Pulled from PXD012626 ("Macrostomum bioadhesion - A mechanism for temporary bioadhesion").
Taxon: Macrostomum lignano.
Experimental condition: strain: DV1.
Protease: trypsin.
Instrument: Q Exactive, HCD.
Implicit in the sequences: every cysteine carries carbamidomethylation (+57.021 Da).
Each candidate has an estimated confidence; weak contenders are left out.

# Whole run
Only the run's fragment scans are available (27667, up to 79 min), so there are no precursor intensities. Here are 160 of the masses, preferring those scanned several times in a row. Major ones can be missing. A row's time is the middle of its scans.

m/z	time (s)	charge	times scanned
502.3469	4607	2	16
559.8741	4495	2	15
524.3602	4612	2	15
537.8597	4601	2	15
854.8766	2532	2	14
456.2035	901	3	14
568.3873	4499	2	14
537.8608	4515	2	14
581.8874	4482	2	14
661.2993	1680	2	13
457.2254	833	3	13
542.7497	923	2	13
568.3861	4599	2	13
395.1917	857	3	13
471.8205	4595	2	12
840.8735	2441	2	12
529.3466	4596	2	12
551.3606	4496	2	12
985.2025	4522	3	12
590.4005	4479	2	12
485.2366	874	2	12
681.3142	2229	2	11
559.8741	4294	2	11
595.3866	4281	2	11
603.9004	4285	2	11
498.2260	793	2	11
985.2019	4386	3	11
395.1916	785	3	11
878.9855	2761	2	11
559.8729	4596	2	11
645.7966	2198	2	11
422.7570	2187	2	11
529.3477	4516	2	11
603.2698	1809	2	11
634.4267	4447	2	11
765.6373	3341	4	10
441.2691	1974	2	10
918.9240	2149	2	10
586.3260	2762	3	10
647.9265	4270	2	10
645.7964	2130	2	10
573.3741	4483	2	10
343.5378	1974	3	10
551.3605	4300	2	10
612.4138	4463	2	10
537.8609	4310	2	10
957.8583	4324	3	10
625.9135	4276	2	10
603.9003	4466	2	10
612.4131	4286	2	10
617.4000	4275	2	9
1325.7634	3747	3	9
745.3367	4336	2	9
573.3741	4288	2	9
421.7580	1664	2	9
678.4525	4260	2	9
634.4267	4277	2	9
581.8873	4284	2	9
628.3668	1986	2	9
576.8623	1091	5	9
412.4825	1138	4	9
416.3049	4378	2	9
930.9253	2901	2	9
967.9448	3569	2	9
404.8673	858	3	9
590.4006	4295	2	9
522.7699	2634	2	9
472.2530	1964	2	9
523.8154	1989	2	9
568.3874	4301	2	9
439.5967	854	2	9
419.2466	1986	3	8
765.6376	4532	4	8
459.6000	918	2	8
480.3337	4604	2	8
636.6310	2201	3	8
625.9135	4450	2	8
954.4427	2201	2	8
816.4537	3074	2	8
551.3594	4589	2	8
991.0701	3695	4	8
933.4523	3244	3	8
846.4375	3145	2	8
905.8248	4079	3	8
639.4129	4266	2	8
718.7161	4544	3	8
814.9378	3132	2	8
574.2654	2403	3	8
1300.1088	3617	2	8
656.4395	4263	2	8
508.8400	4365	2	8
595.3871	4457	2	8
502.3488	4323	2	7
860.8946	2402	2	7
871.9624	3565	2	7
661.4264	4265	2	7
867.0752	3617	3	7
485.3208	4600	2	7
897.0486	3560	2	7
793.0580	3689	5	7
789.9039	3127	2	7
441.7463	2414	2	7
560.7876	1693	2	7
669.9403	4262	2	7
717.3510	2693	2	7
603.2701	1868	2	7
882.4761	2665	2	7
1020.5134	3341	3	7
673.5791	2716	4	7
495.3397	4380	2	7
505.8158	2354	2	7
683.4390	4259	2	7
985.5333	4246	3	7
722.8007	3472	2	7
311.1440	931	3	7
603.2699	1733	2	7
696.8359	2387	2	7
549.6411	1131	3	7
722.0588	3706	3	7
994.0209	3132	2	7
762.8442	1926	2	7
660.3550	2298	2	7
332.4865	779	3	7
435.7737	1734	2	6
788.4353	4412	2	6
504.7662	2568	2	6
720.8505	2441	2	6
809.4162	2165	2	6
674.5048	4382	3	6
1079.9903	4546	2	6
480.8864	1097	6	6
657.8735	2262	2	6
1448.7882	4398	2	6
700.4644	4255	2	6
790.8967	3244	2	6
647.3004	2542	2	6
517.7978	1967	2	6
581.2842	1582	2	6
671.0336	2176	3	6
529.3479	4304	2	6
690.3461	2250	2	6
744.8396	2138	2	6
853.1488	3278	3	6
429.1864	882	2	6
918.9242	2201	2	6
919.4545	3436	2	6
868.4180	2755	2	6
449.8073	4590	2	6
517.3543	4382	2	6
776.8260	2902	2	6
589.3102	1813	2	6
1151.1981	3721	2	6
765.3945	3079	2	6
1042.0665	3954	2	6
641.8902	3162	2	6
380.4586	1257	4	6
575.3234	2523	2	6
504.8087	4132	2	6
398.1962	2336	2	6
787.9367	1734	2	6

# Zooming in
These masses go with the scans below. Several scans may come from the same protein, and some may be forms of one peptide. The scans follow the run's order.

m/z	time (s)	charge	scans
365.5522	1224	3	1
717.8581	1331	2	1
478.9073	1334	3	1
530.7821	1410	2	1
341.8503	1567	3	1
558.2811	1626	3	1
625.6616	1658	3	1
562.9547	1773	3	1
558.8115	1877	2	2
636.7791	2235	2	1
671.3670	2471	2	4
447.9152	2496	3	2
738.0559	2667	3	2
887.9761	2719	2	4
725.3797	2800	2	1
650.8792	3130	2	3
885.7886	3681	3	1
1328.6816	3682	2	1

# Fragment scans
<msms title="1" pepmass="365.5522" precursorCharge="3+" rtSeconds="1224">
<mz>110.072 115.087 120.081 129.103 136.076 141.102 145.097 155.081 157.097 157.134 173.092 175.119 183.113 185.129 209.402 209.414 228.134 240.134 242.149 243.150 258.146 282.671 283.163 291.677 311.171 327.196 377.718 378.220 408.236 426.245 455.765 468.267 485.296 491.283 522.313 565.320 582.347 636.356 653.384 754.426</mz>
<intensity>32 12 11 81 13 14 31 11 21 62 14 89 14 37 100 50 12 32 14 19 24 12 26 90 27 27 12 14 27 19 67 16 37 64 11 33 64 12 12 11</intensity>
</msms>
Top candidate: no reliable match

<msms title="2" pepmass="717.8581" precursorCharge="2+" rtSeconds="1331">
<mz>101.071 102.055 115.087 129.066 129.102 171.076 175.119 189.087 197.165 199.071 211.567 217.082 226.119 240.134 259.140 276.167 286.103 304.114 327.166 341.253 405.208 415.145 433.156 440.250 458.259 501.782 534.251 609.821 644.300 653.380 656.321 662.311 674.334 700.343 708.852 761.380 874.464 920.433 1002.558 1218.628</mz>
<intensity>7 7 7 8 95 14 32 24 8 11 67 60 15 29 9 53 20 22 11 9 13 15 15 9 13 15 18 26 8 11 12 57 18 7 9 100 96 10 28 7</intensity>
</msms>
Top candidate: TDSEKLVQEETR (prob. 99%)
Interpreted peaks: 175.119: y1, 276.167: y2, 405.208: y3, 534.251: y4, 662.311: y5, 761.380: y6, 874.464: y7, 1002.558: y8, 501.782: y8^2, 1218.628: y10, 609.821: y10^2, 217.082: b2, 304.114: b3, 433.156: b4, 674.334: b6, 259.140: y2-NH3, 644.300: y5-H2O, 199.071: b2-H2O, 286.103: b3-H2O, 415.145: b4-H2O, 656.321: b6-H2O, 189.087: a2, 708.852: precursor-H2O^2, 341.253: int. KLV, 458.259: int. SEKL, 101.071: imm(Q), 102.055: imm(E)

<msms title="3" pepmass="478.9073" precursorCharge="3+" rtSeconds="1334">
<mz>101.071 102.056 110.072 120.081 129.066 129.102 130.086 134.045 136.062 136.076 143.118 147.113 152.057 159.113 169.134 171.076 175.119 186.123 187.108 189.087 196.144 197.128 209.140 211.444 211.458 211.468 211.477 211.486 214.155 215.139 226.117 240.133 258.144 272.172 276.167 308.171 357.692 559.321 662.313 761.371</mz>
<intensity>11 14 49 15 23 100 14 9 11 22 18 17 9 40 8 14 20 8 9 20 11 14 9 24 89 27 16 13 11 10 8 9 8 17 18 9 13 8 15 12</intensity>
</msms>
Same neutral mass as scan 2, at another charge and at about the same time. The peaks in common include scan 2's y1, y2, y5 and y6.
Top candidate: TDSEKLVQEETR (prob. 90%)
Interpreted peaks: 175.119: y1, 276.167: y2, 662.313: y5, 761.371: y6, 189.087: a2, 101.071: imm(Q), 102.056: imm(E)

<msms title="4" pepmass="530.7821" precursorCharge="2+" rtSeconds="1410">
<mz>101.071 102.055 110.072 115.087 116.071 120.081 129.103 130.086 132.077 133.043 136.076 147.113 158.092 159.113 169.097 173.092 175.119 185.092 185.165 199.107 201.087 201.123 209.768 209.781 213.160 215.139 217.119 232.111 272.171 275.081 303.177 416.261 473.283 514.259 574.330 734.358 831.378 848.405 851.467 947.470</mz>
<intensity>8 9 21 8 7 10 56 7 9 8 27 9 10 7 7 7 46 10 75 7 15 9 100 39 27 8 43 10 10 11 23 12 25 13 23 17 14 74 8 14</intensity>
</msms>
Top candidate: IVNCTGLGAR (prob. 99%)
Interpreted peaks: 175.119: y1, 303.177: y3, 416.261: y4, 473.283: y5, 574.330: y6, 734.358: y7, 848.405: y8, 947.470: y9, 213.160: b2, 158.092: y1-NH3, 831.378: y8-NH3, 185.165: a2, 275.081: int. NC, 133.043: imm(C(cam))

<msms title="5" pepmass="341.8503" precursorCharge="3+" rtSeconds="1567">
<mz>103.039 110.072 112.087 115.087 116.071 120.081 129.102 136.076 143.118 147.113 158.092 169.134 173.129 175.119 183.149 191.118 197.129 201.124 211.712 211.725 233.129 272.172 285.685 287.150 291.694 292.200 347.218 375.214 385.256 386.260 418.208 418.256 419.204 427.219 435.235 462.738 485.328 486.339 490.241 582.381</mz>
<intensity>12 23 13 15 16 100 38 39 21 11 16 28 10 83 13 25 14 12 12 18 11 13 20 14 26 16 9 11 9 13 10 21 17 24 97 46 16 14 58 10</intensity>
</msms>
Top candidate: VAFRDPYR (prob. 99%)
Interpreted peaks: 175.119: y1, 435.235: y3, 427.219: y6^2, 462.738: y7^2, 158.092: y1-NH3, 418.208: y3-NH3, 143.118: a2, 375.214: int. AFR, 419.204: int. FRD, 490.241: int. AFRD, 112.087: imm(R-NH3), 120.081: imm(F), 136.076: imm(Y)

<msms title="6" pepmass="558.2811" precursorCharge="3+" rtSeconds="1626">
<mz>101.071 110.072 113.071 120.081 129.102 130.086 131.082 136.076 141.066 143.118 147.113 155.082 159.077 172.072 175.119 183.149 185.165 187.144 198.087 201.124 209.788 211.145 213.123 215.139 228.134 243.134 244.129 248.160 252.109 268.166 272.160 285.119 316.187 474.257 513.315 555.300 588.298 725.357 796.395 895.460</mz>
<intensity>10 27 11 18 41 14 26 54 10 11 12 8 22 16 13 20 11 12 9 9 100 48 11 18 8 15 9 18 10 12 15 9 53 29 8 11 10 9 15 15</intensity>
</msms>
Top candidate: ASGNYATLVAHNPETK (prob. 99%)
Interpreted peaks: 147.113: y1, 248.160: y2, 474.257: y4, 588.298: y5, 725.357: y6, 796.395: y7, 895.460: y8, 555.300: y10^2, 159.077: b2, 129.102: y1-H2O, 130.086: y1-NH3, 141.066: b2-H2O, 198.087: b3-H2O, 131.082: a2, 110.072: imm(H), 136.076: imm(Y)

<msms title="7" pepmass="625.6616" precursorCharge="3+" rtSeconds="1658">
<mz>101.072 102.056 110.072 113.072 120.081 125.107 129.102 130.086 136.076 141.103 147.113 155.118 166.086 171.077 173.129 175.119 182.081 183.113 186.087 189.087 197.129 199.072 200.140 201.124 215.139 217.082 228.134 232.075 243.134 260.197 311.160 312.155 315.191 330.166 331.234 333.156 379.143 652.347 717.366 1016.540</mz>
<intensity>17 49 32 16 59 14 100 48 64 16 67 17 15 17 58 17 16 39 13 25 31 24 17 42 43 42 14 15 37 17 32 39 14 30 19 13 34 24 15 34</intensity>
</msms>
Top candidate: LSELETSVGQNKEEAIK (prob. 90%)
Interpreted peaks: 147.113: y1, 260.197: y2, 331.234: y3, 1016.540: y9, 652.347: y12^2, 201.124: b2, 330.166: b3, 129.102: y1-H2O, 130.086: y1-NH3, 183.113: b2-H2O, 312.155: b3-H2O, 173.129: a2, 101.072: imm(Q), 102.056: imm(E)

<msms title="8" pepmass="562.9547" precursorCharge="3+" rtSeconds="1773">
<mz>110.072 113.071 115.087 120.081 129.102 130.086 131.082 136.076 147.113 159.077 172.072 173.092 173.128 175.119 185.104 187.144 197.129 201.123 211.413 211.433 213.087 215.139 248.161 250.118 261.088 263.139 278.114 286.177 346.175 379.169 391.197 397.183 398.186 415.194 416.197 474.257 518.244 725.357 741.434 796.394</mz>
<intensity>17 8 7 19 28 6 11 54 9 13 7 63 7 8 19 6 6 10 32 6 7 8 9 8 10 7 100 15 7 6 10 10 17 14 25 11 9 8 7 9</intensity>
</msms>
Top candidate: ASGNYATLIAHNPETK (prob. 90%)
Interpreted peaks: 147.113: y1, 248.161: y2, 474.257: y4, 725.357: y6, 796.394: y7, 159.077: b2, 129.102: y1-H2O, 130.086: y1-NH3, 131.082: a2, 286.177: int. ATL, 110.072: imm(H), 136.076: imm(Y)

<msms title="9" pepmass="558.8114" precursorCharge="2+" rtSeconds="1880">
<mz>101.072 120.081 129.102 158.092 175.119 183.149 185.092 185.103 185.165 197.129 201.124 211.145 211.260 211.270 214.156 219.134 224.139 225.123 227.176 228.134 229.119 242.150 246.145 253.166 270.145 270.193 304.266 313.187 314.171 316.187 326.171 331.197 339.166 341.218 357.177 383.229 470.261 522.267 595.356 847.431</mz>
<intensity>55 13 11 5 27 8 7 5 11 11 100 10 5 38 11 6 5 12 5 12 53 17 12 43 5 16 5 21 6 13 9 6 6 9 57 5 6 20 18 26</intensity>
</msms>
Top candidate: LRPIDFAER (prob. 90%)
Interpreted peaks: 175.119: y1, 522.267: y4, 847.431: y7, 270.193: b2, 595.356: b5, 158.092: y1-NH3, 253.166: b2-NH3, 326.171: int. PID, 120.081: imm(F)

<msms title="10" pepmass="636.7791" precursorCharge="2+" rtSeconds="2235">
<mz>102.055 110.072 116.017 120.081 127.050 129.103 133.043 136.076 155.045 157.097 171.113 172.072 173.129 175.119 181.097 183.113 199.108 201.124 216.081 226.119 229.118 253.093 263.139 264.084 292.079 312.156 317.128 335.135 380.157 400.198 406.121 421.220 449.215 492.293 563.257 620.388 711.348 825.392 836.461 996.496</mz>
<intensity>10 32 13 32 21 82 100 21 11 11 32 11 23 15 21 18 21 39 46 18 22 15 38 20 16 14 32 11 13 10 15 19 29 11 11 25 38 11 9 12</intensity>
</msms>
Top candidate: GVCMNPVDHPF (prob. 99%)
Interpreted peaks: 263.139: y2, 400.198: y3, 711.348: y6, 825.392: y7, 157.097: b2, 317.128: b3, 129.103: a2, 312.156: int. PVD, 406.121: int. CMN, 449.215: int. PVDH, 110.072: imm(H), 120.081: imm(F), 133.043: imm(C(cam))

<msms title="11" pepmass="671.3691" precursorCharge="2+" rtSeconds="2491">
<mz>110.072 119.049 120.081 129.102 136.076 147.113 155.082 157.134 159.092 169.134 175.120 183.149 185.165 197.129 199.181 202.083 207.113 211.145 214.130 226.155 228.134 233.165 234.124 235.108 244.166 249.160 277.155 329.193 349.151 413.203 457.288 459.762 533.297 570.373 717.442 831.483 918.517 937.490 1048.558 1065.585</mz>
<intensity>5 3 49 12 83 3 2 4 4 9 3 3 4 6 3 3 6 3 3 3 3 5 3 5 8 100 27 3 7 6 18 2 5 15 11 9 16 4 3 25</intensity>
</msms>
Top candidate: YIFSNFIGRPK (prob. 99%)
Interpreted peaks: 147.113: y1, 244.166: y2, 457.288: y4, 570.373: y5, 717.442: y6, 831.483: y7, 918.517: y8, 459.762: y8^2, 1065.585: y9, 533.297: y9^2, 277.155: b2, 129.102: y1-H2O, 226.155: y2-H2O, 1048.558: y9-NH3, 249.160: a2, 202.083: int. SN, 207.113: int. FS-CO, 214.130: int. GR, 235.108: int. FS, 349.151: int. FSN, 120.081: imm(F), 136.076: imm(Y)

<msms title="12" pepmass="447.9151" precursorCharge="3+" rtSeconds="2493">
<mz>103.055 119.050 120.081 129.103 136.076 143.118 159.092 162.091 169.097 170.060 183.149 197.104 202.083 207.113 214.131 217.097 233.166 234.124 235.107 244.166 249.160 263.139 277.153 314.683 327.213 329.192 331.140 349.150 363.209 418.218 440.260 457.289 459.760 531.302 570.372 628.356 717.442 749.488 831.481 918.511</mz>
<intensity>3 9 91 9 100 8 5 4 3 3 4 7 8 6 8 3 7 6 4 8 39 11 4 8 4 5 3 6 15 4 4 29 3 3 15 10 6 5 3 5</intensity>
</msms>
Same neutral mass as scan 11, at another charge and at about the same time. The peaks in common include that scan's b2, y2, y4, y5, y6, y7, y8 and y8^2.
Top candidate: YIFSNFIGRPK (prob. 99%)
Interpreted peaks: 244.166: y2, 457.289: y4, 570.372: y5, 717.442: y6, 831.481: y7, 918.511: y8, 459.760: y8^2, 277.153: b2, 129.103: y1-H2O, 440.260: y4-NH3, 249.160: a2, 202.083: int. SN, 207.113: int. FS-CO, 214.131: int. GR, 217.097: int. FS-H2O, 235.107: int. FS, 327.213: int. IGR, 331.140: int. FSN-H2O, 349.150: int. FSN, 120.081: imm(F), 136.076: imm(Y)

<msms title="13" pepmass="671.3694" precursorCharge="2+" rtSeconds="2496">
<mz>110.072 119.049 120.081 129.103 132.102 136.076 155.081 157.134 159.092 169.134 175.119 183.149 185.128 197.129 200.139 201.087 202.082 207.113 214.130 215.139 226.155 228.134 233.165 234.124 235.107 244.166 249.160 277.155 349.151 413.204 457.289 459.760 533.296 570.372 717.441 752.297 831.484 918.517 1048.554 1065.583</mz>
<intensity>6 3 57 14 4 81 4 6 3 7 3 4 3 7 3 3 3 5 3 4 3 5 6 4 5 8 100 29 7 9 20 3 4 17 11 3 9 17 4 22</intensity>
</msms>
Same precursor as scan 11 and at about the same time. Recurring here: scan 11's y4, y5, y6, y7, y8, y8^2, y9 and y9^2.
Top candidate: YIFSNFIGRPK (prob. 99%)
Interpreted peaks: 244.166: y2, 457.289: y4, 570.372: y5, 717.441: y6, 831.484: y7, 918.517: y8, 459.760: y8^2, 1065.583: y9, 533.296: y9^2, 277.155: b2, 129.103: y1-H2O, 226.155: y2-H2O, 1048.554: y9-NH3, 249.160: a2, 202.082: int. SN, 207.113: int. FS-CO, 214.130: int. GR, 235.107: int. FS, 349.151: int. FSN, 120.081: imm(F), 136.076: imm(Y)

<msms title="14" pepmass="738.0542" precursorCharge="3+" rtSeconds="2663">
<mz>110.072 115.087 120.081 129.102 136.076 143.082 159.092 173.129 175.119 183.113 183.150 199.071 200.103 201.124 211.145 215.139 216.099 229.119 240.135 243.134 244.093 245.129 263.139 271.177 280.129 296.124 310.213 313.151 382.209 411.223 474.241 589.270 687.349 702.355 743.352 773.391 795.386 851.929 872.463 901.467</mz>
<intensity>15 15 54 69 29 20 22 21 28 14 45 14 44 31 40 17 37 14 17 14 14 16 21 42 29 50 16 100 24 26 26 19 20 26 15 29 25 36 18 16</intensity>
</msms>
Top candidate: KKLEQDINELEVALDNANR (prob. 90%)
Interpreted peaks: 175.119: y1, 474.241: y4, 589.270: y5, 702.355: y6, 773.391: y7, 872.463: y8, 129.102: b2^2

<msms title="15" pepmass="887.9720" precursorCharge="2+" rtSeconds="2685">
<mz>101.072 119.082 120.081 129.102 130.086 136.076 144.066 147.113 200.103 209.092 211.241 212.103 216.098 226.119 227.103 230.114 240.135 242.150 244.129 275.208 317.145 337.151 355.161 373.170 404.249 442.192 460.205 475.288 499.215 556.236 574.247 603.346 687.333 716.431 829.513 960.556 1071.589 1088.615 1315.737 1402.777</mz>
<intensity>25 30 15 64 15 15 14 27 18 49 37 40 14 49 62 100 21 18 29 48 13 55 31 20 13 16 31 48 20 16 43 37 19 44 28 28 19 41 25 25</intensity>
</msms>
Top candidate: (+42.01)-TTQSGGIQMLLQAEKK (prob. 99%)
Interpreted peaks: 147.113: y1, 275.208: y2, 404.249: y3, 475.288: y4, 603.346: y5, 716.431: y6, 829.513: y7, 960.556: y8, 1088.615: y9, 1315.737: y12, 1402.777: y13, 144.066: b1, 373.170: b3, 460.205: b4, 574.247: b6, 687.333: b7, 129.102: y1-H2O, 130.086: y1-NH3, 1071.589: y9-NH3, 227.103: b2-H2O, 355.161: b3-H2O, 442.192: b4-H2O, 499.215: b5-H2O, 556.236: b6-H2O, 200.103: int. QA, 212.103: int. TQ-H2O, 216.098: int. QS, 230.114: int. TQ, 242.150: int. IQ, 317.145: int. TQS, 101.072: imm(Q)

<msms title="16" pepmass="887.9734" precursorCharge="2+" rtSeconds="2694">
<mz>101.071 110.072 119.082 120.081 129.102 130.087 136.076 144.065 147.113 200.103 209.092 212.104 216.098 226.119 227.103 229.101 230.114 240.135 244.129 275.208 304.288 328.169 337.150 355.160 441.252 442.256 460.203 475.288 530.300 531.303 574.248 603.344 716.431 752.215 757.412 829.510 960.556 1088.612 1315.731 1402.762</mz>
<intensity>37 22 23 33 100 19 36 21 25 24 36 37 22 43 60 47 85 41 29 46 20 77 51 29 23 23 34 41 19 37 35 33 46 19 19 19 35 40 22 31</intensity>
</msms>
Same precursor as scan 15 and at about the same time. The peaks in common include that scan's y4, y5, y6, y7, y8, y9, y12 and y13.
Top candidate: (+42.01)-TTQSGGIQMLLQAEKK (prob. 99%)
Interpreted peaks: 147.113: y1, 275.208: y2, 475.288: y4, 603.344: y5, 716.431: y6, 829.510: y7, 960.556: y8, 1088.612: y9, 1315.731: y12, 1402.762: y13, 144.065: b1, 460.203: b4, 574.248: b6, 129.102: y1-H2O, 130.087: y1-NH3, 757.412: y14-NH3^2, 227.103: b2-H2O, 355.160: b3-H2O, 101.071: imm(Q)

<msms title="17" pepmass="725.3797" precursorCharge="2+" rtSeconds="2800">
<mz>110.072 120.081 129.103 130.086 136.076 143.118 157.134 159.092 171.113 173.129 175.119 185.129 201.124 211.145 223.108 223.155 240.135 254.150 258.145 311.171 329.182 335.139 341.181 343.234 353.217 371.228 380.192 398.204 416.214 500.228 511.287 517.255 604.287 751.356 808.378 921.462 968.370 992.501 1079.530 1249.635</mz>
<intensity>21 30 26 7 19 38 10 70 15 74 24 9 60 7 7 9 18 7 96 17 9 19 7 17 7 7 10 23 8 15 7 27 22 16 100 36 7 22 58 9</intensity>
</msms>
Top candidate: SLGISAIGFSPMNR (prob. 99%)
Interpreted peaks: 175.119: y1, 517.255: y4, 604.287: y5, 751.356: y6, 808.378: y7, 921.462: y8, 992.501: y9, 1079.530: y10, 1249.635: y12, 201.124: b2, 258.145: b3, 371.228: b4, 500.228: y4-NH3, 240.135: b3-H2O, 353.217: b4-H2O, 511.287: b6-H2O, 173.129: a2, 343.234: a4, 143.118: int. LG-CO, 157.134: int. AI-CO, 171.113: int. LG, 185.129: int. AI, 329.182: int. GISA, 120.081: imm(F)

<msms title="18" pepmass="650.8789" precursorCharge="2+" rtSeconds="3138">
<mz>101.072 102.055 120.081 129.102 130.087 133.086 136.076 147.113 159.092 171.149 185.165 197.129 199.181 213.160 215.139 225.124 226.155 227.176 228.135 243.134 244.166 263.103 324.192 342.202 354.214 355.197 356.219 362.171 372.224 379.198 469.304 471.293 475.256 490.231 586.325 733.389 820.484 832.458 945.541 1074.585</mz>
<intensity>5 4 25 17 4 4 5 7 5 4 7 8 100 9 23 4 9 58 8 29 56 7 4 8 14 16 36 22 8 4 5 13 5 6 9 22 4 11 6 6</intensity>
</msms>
Top candidate: LLELVFDVQPK (prob. 99%)
Interpreted peaks: 147.113: y1, 244.166: y2, 372.224: y3, 471.293: y4, 586.325: y5, 733.389: y6, 832.458: y7, 945.541: y8, 1074.585: y9, 227.176: b2, 356.219: b3, 469.304: b4, 129.102: y1-H2O, 130.087: y1-NH3, 226.155: y2-H2O, 354.214: y3-H2O, 355.197: y3-NH3, 199.181: a2, 185.165: int. LV-CO, 213.160: int. LV, 215.139: int. LE-CO, 225.124: int. LE-H2O, 228.135: int. VQ, 243.134: int. LE, 263.103: int. FD, 324.192: int. ELV-H2O, 342.202: int. ELV, 362.171: int. VFD, 475.256: int. LVFD, 490.231: int. FDVQ, 101.072: imm(Q), 102.055: imm(E), 120.081: imm(F)

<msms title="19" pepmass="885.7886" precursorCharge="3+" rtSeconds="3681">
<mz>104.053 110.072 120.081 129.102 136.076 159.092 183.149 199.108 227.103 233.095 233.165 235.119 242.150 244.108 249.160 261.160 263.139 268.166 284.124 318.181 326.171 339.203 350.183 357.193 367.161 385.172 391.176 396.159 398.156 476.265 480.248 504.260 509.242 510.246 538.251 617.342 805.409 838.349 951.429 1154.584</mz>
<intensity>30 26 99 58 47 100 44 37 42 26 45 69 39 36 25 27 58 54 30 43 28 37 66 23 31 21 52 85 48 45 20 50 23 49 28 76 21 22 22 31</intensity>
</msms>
Top candidate: LQVGNILPLGAMPEGTIICCIEEK (prob. 60%)
Interpreted peaks: 838.349: y6, 951.429: y7, 805.409: y22^3, 242.150: b2, 129.102: y1-H2O, 104.053: imm(M)

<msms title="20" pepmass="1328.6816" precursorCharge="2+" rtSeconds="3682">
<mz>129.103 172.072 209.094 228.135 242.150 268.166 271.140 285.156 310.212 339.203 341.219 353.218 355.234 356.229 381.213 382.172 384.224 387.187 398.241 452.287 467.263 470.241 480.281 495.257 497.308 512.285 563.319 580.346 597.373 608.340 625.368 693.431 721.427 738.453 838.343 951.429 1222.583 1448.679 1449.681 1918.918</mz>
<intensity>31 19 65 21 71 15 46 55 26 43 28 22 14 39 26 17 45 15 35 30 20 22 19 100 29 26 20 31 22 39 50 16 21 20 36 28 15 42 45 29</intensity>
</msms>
Top candidate: LQVGNILPLGAMPEGTIICCIEEK selected as M+1 (prob. 90%)
Interpreted peaks: 838.343: y6, 951.429: y7, 1222.583: y10, 1448.679: y12, 242.150: b2, 341.219: b3, 398.241: b4, 512.285: b5, 625.368: b6, 738.453: b7, 129.103: y1-H2O, 387.187: y3-H2O, 381.213: b4-NH3, 495.257: b5-NH3, 608.340: b6-NH3, 721.427: b7-NH3, 597.373: a6, 172.072: int. GN, 228.135: int. QV, 268.166: int. PLG, 271.140: int. VGN, 285.156: int. QVG, 339.203: int. PLGA, 384.224: int. VGNI, 470.241: int. PLGAM, 1449.681: y12 13C

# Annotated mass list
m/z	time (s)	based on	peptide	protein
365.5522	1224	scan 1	unassigned	-
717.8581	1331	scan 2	TDSEKLVQEETR	V-type proton ATPase subunit G (A0A267DRM6)
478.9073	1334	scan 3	TDSEKLVQEETR	V-type proton ATPase subunit G (A0A267DRM6)
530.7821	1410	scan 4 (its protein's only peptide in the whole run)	IVNCTGLGAR	FAD dependent oxidoreductase domain-containing protein (A0A267ERD7) (rests on one peptide)
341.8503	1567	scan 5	VAFRDPYR	Large ribosomal subunit protein uL2 (A0A1I8GTW6)
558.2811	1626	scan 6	ASGNYATLVAHNPETK	a variant or close relative of Large ribosomal subunit protein uL2 (A0A1I8GTW6)
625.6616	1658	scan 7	LSELETSVGQNKEEAIK	V-type proton ATPase subunit G (A0A267DRM6)
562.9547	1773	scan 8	ASGNYATLIAHNPETK	Large ribosomal subunit protein uL2 (A0A1I8GTW6)
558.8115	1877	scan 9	LRPIDFAER	Large ribosomal subunit protein uL2 (A0A1I8GTW6)
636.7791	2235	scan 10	GVCMNPVDHPF	Large ribosomal subunit protein uL2 (A0A1I8GTW6)
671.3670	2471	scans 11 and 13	YIFSNFIGRPK	Actin (A0A1I8IVW6)
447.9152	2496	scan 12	YIFSNFIGRPK	Actin (A0A1I8IVW6)
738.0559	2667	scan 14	KKLEQDINELEVALDNANR	Paramyosin (A0A1I8JI03)
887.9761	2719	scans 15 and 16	(+42.01)-TTQSGGIQMLLQAEKK	V-type proton ATPase subunit G (A0A267DRM6)
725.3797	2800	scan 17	SLGISAIGFSPMNR	N-acyl-aliphatic-L-amino acid amidohydrolase (A0A1I8GQZ1)
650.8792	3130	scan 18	LLELVFDVQPK	V-type proton ATPase subunit G (A0A267DRM6)
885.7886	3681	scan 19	LQVGNILPLGAMPEGTIICCIEEK (uncertain)	a variant or close relative of Large ribosomal subunit protein uL2 (A0A1I8GTW6), if the peptide is right
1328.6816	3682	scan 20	LQVGNILPLGAMPEGTIICCIEEK selected as M+1	a variant or close relative of Large ribosomal subunit protein uL2 (A0A1I8GTW6)

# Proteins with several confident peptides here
- Scans 2, 3, 7, 15, 16 and 18: 4 peptides of V-type proton ATPase subunit G (BOX15_Mlig008207g1, A0A267DRM6). These scans cover residues 2-17, 67-78, 81-97 and 99-109 of its 116 residues.
- Scans 5, 6, 8, 9, 10 and 20: 6 peptides of Large ribosomal subunit protein uL2 (A0A1I8GTW6) or of its close relatives. Scan 19 may belong here too.